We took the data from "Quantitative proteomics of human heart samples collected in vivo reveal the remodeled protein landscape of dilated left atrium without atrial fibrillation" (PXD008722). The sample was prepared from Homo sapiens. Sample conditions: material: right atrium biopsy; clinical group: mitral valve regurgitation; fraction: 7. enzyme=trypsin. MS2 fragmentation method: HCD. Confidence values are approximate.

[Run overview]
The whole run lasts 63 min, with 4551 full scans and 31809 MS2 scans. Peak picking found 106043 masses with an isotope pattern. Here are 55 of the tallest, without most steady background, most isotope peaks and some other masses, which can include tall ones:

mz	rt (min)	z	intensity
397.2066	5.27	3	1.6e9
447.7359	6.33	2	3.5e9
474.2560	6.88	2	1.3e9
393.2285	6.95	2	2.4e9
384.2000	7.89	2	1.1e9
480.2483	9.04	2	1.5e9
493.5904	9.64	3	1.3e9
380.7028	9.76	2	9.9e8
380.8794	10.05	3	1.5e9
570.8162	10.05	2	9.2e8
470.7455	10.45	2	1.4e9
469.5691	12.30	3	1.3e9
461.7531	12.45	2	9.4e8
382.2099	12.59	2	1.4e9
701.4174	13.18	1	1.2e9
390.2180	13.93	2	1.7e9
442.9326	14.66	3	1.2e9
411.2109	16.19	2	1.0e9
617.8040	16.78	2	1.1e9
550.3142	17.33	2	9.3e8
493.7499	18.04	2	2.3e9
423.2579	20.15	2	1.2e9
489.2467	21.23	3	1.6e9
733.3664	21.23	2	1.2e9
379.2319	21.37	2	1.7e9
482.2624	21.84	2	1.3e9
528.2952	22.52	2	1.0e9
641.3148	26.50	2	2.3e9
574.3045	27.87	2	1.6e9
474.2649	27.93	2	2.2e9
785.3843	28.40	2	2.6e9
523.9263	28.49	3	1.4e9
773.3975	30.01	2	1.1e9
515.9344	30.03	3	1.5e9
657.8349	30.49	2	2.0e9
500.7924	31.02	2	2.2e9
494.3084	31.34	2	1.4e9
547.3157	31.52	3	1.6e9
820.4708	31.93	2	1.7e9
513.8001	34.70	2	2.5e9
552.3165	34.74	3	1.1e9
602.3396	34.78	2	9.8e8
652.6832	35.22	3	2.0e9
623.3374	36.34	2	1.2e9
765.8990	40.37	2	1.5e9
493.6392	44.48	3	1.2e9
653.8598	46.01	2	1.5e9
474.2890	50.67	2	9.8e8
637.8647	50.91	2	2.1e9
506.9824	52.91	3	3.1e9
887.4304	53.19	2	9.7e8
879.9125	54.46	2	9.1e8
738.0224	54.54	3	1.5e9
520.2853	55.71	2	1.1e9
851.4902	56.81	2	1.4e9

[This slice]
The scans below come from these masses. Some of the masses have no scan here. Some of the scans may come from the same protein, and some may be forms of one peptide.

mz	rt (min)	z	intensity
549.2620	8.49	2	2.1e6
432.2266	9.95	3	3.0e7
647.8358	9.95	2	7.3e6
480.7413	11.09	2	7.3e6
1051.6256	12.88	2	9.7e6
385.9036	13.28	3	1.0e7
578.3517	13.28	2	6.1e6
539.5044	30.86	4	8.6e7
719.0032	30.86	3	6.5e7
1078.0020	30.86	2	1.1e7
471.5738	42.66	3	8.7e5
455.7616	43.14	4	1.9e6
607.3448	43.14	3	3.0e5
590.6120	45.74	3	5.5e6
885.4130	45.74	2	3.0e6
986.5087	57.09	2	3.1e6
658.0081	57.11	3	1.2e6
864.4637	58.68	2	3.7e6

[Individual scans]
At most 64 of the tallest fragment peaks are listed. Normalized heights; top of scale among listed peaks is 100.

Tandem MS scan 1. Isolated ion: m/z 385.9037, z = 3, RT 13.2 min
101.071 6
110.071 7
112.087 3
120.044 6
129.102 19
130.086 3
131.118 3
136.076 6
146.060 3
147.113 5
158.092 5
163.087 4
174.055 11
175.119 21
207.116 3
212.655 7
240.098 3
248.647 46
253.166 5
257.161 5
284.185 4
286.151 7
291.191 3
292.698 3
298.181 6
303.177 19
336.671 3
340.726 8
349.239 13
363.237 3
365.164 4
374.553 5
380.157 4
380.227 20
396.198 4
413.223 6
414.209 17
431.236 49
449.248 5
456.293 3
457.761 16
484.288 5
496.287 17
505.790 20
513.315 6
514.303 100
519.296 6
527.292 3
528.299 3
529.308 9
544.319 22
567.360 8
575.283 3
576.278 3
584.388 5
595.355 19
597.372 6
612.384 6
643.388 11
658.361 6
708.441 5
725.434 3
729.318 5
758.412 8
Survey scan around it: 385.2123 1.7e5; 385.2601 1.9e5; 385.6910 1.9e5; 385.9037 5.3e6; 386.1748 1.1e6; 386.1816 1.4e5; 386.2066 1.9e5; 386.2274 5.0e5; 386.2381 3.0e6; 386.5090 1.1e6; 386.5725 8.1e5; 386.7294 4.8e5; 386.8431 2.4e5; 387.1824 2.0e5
Proposed sequence: KLRDVLQQR, 99%
Protein: Heat shock protein 75 kDa, mitochondrial (TRAP1, Q12931)
Peak labels: 514.303 (y8++); 431.236 (y3+); 248.647 (b4-NH3++); 544.319 (y4+); 175.119 (y1+); 505.790 (y8-NH3++); 380.227 (precursor-NH3+++); 595.355 (b5-NH3+); 303.177 (y2+); 496.287 (b4-NH3+); 414.209 (y3-NH3+); 457.761 (y7++); 643.388 (y5+); 758.412 (y6+); 286.151 (y2-NH3+); 101.071 (imm Q); 513.315 (b4+); 413.223 (y3-H2O+); 298.181 (b5-NH3++); 612.384 (b5+); 708.441 (b6-NH3+); 484.288 (int LRDV); 584.388 (a5+); 257.161 (b4++); 158.092 (y1-NH3+); 449.248 (y7-NH3++); 527.292 (y4-NH3+); 112.087 (imm R-NH3); 363.237 (b6++)

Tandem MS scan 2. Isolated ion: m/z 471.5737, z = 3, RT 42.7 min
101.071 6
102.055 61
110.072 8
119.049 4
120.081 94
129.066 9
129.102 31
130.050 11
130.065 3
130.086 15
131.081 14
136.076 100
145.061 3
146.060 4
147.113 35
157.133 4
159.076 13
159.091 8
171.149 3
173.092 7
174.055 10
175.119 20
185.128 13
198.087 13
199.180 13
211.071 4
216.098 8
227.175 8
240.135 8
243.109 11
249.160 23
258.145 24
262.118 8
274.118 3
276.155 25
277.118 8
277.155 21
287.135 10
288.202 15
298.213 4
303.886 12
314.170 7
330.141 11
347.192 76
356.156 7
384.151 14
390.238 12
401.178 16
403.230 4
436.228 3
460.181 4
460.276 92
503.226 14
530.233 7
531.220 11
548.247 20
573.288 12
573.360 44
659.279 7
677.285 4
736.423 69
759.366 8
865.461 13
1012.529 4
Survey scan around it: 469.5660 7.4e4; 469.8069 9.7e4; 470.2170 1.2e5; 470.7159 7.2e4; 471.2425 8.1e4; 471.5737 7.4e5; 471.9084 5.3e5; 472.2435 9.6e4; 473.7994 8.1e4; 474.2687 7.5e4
Proposed sequence: ASGANFEYIIAEK, 99%
Protein: Enoyl-CoA hydratase, mitochondrial (ECHS1, P30084)
Peak labels: 136.076 (imm Y); 120.081 (imm F); 460.276 (y4+); 347.192 (y3+); 736.423 (y6+); 102.055 (imm E); 573.360 (y5+); 147.113 (y1+); 129.102 (y1-H2O+); 276.155 (y2+); 258.145 (y2-H2O+); 249.160 (int YI-CO); 277.155 (int YI); 548.247 (b6+); 401.178 (b5+); 130.086 (y1-NH3+); 384.151 (b5-NH3+); 131.081 (a2+); 198.087 (b3-H2O+); 199.180 (int II-CO); 185.128 (int IA); 865.461 (y7+); 159.076 (b2+); 390.238 (int YII); 531.220 (b6-NH3+); 243.109 (int GAN); 330.141 (int SGAN); 287.135 (b4+); 129.066 (int GA); 216.098 (b3+); 227.175 (int II); 277.118 (int FE); 262.118 (int NF); 530.233 (b6-H2O+); 659.279 (b7-H2O+); 314.170 (int IAE); 101.071 (int GA-CO); 298.213 (int IIA); 1012.529 (y8+); 677.285 (b7+); 157.133 (int IA-CO); 145.061 (int SG)

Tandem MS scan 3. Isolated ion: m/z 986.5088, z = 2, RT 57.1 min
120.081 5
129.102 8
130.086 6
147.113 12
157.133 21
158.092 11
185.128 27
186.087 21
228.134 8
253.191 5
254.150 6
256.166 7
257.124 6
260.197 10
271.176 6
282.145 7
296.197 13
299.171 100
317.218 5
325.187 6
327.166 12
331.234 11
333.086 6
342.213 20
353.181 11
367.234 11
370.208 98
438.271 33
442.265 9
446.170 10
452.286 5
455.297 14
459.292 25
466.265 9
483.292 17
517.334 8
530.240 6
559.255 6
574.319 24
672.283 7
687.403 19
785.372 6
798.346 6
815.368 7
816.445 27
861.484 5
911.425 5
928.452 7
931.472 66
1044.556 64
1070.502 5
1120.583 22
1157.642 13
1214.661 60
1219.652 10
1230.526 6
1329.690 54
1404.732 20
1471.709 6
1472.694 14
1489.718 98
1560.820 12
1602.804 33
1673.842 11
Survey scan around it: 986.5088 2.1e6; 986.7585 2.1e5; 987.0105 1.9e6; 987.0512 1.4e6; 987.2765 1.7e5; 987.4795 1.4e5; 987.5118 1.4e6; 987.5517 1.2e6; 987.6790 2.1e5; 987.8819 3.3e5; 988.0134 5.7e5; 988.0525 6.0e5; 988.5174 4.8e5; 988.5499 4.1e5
Proposed sequence: ALNALC[+57.0215]DGLIDELN[+0.9840]QALK, 98%
Protein: Enoyl-CoA hydratase, mitochondrial (ECHS1, P30084)
Peak labels: 299.171 (b3+); 1489.718 (y13+); 370.208 (b4+); 931.472 (y8+); 1044.556 (y9+); 1214.661 (y11+); 1329.690 (y12+); 1602.804 (y14+); 816.445 (y7+); 185.128 (b2+); 459.292 (y4+); 574.319 (y5+); 157.133 (a2+); 186.087 (int NA); 342.213 (a4+); 687.403 (y6+); 483.292 (b5+); 1472.694 (y13-NH3+); 455.297 (a5+); 1157.642 (y10+); 147.113 (y1+); 1673.842 (y15+); 331.234 (y3+); 158.092 (int NA-CO); 353.181 (b4-NH3+); 260.197 (y2+); 446.170 (int LC[+57.0215]DG); 442.265 (y4-NH3+); 466.265 (b5-NH3+); 228.134 (int LN); 129.102 (y1-H2O+); 928.452 (b9+); 282.145 (b3-NH3+); 815.368 (b8+); 1471.709 (y13-H2O+); 130.086 (y1-NH3+); 798.346 (b8-NH3+); 333.086 (int C[+57.0215]DG); 271.176 (a3+); 911.425 (b9-NH3+)

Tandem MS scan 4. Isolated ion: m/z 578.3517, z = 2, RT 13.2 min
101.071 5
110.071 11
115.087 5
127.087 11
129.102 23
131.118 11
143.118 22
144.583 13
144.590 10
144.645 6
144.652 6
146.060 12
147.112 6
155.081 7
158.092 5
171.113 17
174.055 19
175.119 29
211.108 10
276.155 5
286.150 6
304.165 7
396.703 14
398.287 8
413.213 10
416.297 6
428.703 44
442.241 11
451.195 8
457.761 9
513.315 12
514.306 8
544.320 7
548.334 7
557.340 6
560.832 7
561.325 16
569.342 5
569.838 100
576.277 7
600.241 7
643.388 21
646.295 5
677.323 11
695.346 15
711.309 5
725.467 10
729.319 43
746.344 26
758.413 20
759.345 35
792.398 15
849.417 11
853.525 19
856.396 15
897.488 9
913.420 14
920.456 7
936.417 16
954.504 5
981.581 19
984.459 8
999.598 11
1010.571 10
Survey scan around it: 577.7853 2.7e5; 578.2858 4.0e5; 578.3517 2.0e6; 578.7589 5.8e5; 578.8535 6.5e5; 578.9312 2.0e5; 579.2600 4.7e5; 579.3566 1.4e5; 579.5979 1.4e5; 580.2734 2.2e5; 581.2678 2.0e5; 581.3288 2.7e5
The same neutral mass as scan 1, at another charge and at about the same time. Recurring here: scan 1's b4+, y1+, y4+, y5+, y6+, y7++ and y8++.
Proposed sequence: KLRDVLQQR, 99%
Protein: Heat shock protein 75 kDa, mitochondrial (TRAP1, Q12931)
Peak labels: 569.838 (precursor-NH3++); 175.119 (y1+); 643.388 (y5+); 758.413 (y6+); 853.525 (b7+); 981.581 (b8+); 513.315 (b4+); 1010.571 (y8-NH3+); 725.467 (b6+); 897.488 (y7-NH3+); 457.761 (y7++); 514.306 (y8++); 398.287 (b3+); 544.320 (y4+); 286.150 (y2-NH3+); 569.342 (precursor-H2O++); 158.092 (y1-NH3+); 101.071 (imm Q)

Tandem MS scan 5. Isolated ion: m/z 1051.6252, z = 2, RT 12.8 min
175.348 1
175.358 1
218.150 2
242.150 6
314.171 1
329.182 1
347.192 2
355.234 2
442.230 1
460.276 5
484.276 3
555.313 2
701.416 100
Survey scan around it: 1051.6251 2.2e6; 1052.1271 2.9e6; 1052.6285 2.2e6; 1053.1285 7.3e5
Proposed sequence: unassigned

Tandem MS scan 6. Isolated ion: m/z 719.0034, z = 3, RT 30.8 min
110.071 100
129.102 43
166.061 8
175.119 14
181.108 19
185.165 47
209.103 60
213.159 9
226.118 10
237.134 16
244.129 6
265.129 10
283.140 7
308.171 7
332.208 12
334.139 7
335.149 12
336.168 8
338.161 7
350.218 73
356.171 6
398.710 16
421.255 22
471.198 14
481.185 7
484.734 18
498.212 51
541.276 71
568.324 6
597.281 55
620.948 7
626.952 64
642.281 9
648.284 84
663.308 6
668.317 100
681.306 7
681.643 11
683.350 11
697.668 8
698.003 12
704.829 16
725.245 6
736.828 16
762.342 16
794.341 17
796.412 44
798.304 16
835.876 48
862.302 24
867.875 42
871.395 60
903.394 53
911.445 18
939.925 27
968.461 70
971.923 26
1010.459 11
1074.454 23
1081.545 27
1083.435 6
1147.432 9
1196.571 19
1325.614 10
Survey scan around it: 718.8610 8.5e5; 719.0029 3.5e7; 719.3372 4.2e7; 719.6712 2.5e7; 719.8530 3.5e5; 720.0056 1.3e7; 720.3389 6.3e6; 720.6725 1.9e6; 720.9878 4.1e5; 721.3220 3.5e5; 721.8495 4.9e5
Proposed sequence: IVHAFDM[+15.9949]EDLGDKAVYC[+57.0215]R, 99%
Protein: CDGSH iron-sulfur domain-containing protein 1 (CISD1, Q9NZ45)
Peak labels: 110.071 (imm H); 668.317 (y5+); 648.284 (y16+++); 350.218 (b3+); 541.276 (y9++); 968.461 (y8+); 871.395 (y15-CH4SO++); 209.103 (int HA); 597.281 (y4+); 903.394 (y15++); 498.212 (y3+); 835.876 (y14-CH4SO++); 185.165 (a2+); 796.412 (y6+); 867.875 (y14++); 939.925 (y16-CH4SO++); 1081.545 (y9+); 971.923 (y16++); 1074.454 (b9+); 421.255 (b4+); 1196.571 (y10+); 181.108 (int HA-CO); 911.445 (y7+); 484.734 (y8++); 794.341 (y13++); 398.710 (y6++); 736.828 (y12++); 704.829 (y12-CH4SO++); 762.342 (y13-CH4SO++); 237.134 (int VH); 175.119 (y1+); 471.198 (int HAFD); 698.003 (precursor-CH4SO+++ M+1); 332.208 (b3-H2O+); 335.149 (y2+); 1010.459 (b9-CH4SO+); 683.350 (b6+); 681.643 (y17+++ M+1); 1325.614 (y11+); 213.159 (b2+); 697.668 (precursor-CH4SO+++); 681.306 (y17+++); 481.185 (y3-NH3+); 334.139 (int AFD); 308.171 (int VHA); 568.324 (b5+); 356.171 (int HAF); 663.308 (y11++); 244.129 (int DK)

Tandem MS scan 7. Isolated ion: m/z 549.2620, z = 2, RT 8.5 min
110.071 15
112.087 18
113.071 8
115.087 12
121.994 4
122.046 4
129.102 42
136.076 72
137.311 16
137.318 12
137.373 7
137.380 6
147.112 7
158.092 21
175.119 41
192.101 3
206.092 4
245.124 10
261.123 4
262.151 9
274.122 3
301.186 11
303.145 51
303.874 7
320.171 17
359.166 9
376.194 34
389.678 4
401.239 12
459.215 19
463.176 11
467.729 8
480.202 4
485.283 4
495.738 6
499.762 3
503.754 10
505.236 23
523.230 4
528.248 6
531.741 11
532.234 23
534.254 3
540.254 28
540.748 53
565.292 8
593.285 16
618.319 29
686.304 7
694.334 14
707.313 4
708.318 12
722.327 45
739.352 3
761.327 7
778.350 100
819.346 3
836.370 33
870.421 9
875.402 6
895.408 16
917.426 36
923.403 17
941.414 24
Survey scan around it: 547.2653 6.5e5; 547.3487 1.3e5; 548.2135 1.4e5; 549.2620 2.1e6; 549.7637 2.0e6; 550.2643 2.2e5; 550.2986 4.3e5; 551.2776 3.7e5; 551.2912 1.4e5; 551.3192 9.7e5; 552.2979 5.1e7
Proposed sequence: YRC[+57.0215]LENSR, 99%
Protein: Laminin subunit beta-1 (LAMB1, P07942)
Peak labels: 778.350 (y6+); 136.076 (imm Y); 540.748 (precursor-NH3++); 303.145 (b2-NH3+); 722.327 (b5+); 175.119 (y1+); 917.426 (y7-NH3+); 376.194 (y3+); 836.370 (b6+); 618.319 (y5+); 540.254 (precursor-H2O++); 505.236 (y4+); 158.092 (y1-NH3+); 459.215 (y7-NH3++); 112.087 (imm R-NH3); 923.403 (b7+); 320.171 (b2+); 895.408 (a7+); 593.285 (b4+); 694.334 (a5+); 463.176 (b3-NH3+); 245.124 (y2-NH3+); 359.166 (y3-NH3+); 262.151 (y2+); 467.729 (y7++); 565.292 (a4+); 761.327 (y6-NH3+); 480.202 (b3+); 389.678 (y6++); 819.346 (b6-NH3+); 274.122 (int C[+57.0215]L)

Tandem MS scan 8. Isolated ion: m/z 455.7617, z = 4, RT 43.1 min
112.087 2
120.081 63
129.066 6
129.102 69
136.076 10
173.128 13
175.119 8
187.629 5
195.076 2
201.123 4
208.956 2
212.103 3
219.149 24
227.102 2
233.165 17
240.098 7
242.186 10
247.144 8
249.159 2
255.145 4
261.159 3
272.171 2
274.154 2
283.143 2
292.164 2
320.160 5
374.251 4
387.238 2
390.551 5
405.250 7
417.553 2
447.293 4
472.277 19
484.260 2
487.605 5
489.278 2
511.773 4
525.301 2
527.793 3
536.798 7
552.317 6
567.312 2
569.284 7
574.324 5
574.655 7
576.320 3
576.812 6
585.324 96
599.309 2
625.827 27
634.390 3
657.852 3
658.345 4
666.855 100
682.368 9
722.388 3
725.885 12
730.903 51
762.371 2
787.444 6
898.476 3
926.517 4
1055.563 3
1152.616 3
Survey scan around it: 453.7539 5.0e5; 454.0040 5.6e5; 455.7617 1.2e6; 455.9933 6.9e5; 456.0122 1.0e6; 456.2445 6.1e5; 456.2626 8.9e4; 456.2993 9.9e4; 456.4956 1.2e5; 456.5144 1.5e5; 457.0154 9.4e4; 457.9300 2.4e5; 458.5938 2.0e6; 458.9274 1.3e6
Proposed sequence: VFLKYPESLRPAFPR, 99%
Protein: AP-3 complex subunit delta-1 (AP3D1, O14617)
Peak labels: 666.855 (y11++); 585.324 (y10++); 120.081 (imm F); 730.903 (y12++); 219.149 (a2+); 472.277 (y8++); 233.165 (int FL-CO); 173.128 (int SL-CO); 136.076 (imm Y); 242.186 (int LK); 247.144 (b2+); 175.119 (y1+); 536.798 (y9++); 405.250 (int LKY); 574.655 (y14+++ M+1); 787.444 (y13++); 576.812 (y10-NH3++); 552.317 (int FLKY); 487.605 (y12+++); 574.324 (y14+++); 390.551 (y10+++); 201.123 (int SL); 255.145 (y2-NH3+); 658.345 (y11-NH3++); 926.517 (y8-NH3+); 261.159 (int FL); 722.388 (y12-NH3++); 527.793 (y9-H2O++); 657.852 (y11-H2O++); 1055.563 (y9-NH3+); 1152.616 (y10-NH3+); 576.320 (y10-H2O++); 272.171 (y2+); 292.164 (int KY); 227.102 (int PE); 525.301 (y13+++); 112.087 (imm R-NH3)

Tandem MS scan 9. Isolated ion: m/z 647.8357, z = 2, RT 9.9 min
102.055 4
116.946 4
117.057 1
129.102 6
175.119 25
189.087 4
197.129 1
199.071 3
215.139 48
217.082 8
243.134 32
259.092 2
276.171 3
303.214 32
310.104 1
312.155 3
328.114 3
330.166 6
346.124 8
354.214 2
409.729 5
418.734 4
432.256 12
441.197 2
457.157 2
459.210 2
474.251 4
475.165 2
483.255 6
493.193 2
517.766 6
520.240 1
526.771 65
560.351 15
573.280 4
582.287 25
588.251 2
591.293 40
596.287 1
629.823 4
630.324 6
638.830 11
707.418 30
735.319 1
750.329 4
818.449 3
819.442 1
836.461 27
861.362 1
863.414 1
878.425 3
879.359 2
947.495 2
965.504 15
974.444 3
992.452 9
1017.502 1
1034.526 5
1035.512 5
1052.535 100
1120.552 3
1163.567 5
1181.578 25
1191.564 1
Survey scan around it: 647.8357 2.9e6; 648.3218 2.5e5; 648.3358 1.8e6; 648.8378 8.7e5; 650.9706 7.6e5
Proposed sequence: IESEEFKEKR, 99%
Protein: BolA-like protein 3 (BOLA3, Q53S33)
Peak labels: 1052.535 (y8+); 526.771 (y8++); 215.139 (a2+); 591.293 (y9++); 243.134 (b2+); 303.214 (y2+); 707.418 (y5+); 836.461 (y6+); 1181.578 (y9+); 175.119 (y1+); 582.287 (y9-H2O++); 965.504 (y7+); 560.351 (y4+); 432.256 (y3+); 638.830 (precursor-H2O++); 992.452 (b8+); 346.124 (int ESE); 217.082 (int ES); 330.166 (b3+); 483.255 (y7++); 517.766 (y8-H2O++); 1163.567 (y9-H2O+); 1035.512 (y8-NH3+); 1034.526 (y8-H2O+); 409.729 (y6-H2O++); 102.055 (imm E); 474.251 (y7-H2O++); 418.734 (y6++); 189.087 (int ES-CO); 818.449 (y6-H2O+); 974.444 (b8-H2O+); 328.114 (int ESE-H2O); 312.155 (b3-H2O+); 276.171 (int FK); 1120.552 (b9+); 199.071 (int ES-H2O); 441.197 (b4-H2O+); 354.214 (y5++); 459.210 (b4+); 259.092 (int EE); 475.165 (int ESEE); 493.193 (int SEEF); 588.251 (b5+); 947.495 (y7-H2O+); 819.442 (y6-NH3+); 735.319 (b6+); 863.414 (b7+)

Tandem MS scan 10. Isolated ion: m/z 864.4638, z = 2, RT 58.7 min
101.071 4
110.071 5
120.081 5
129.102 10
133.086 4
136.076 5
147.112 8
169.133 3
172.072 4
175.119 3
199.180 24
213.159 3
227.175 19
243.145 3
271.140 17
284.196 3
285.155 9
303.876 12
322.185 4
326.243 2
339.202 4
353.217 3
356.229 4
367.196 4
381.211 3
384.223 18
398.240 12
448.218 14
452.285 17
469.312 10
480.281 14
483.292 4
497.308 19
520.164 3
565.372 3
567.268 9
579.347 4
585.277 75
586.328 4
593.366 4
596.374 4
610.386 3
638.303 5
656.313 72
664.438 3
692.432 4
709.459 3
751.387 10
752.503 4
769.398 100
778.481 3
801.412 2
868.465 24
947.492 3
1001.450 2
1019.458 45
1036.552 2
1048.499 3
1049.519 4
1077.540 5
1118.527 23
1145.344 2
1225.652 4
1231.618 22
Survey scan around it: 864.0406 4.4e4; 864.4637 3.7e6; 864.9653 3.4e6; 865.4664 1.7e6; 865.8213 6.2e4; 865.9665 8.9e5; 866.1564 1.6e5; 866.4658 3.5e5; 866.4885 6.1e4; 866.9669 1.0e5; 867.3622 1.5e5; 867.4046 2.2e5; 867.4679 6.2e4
Proposed sequence: no confident match

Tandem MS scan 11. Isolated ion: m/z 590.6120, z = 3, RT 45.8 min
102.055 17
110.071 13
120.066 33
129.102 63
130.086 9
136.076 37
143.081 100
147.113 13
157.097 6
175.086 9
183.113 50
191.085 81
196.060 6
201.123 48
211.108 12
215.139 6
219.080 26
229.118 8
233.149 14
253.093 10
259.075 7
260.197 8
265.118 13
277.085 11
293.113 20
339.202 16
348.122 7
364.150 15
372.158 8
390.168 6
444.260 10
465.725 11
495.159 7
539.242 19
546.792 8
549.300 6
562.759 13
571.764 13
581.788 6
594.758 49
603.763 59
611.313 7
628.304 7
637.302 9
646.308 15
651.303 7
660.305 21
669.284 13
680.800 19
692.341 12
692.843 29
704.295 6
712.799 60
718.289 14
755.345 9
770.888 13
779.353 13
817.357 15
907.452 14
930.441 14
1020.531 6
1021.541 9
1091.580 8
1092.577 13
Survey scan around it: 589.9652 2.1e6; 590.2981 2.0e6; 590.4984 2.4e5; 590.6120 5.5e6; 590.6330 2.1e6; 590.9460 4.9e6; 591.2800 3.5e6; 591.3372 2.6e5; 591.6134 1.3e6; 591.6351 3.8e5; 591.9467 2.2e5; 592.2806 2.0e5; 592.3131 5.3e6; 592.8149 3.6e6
Proposed sequence: SMEM[+15.9949]LVEHQAHDILT, 99%
Protein: 26S proteasome non-ATPase regulatory subunit 13 (PSMD13, Q9UNM6)
Peak labels: 191.085 (a2+); 712.799 (b12++); 120.066 (y1+); 219.080 (b2+); 102.055 (y1-H2O+); 233.149 (y2+); 110.071 (imm H); 372.158 (int EM[+15.9949]L-H2O); 348.122 (b3+); 495.159 (b4+); 390.168 (int EM[+15.9949]L); 215.139 (y2-H2O+)

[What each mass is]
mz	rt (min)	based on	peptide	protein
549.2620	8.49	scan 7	YRC[+57.0215]LENSR	LAMB1
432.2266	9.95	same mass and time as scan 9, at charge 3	IESEEFKEKR	BOLA3
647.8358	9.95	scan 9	IESEEFKEKR	BOLA3
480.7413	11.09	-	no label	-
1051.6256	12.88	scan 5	no label	-
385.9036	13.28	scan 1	KLRDVLQQR	TRAP1
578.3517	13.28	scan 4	KLRDVLQQR	TRAP1
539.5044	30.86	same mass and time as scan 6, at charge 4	IVHAFDM[+15.9949]EDLGDKAVYC[+57.0215]R	CISD1
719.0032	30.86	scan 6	IVHAFDM[+15.9949]EDLGDKAVYC[+57.0215]R	CISD1
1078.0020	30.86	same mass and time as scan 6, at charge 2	IVHAFDM[+15.9949]EDLGDKAVYC[+57.0215]R	CISD1
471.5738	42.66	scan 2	ASGANFEYIIAEK	ECHS1
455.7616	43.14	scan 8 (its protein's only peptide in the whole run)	VFLKYPESLRPAFPR	AP3D1 (rests on one peptide)
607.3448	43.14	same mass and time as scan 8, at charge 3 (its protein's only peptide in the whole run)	VFLKYPESLRPAFPR	AP3D1 (rests on one peptide)
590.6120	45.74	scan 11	SMEM[+15.9949]LVEHQAHDILT	PSMD13
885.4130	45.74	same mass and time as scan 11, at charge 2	SMEM[+15.9949]LVEHQAHDILT	PSMD13
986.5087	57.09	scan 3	ALNALC[+57.0215]DGLIDELN[+0.9840]QALK	ECHS1
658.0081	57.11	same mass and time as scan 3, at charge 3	ALNALC[+57.0215]DGLIDELN[+0.9840]QALK	ECHS1
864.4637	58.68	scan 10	no label	-

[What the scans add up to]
- Scans 2 and 3: 2 peptides of Enoyl-CoA hydratase, mitochondrial (ECHS1, P30084). These scans cover residues 28-40 and 57-74 of its 290 residues.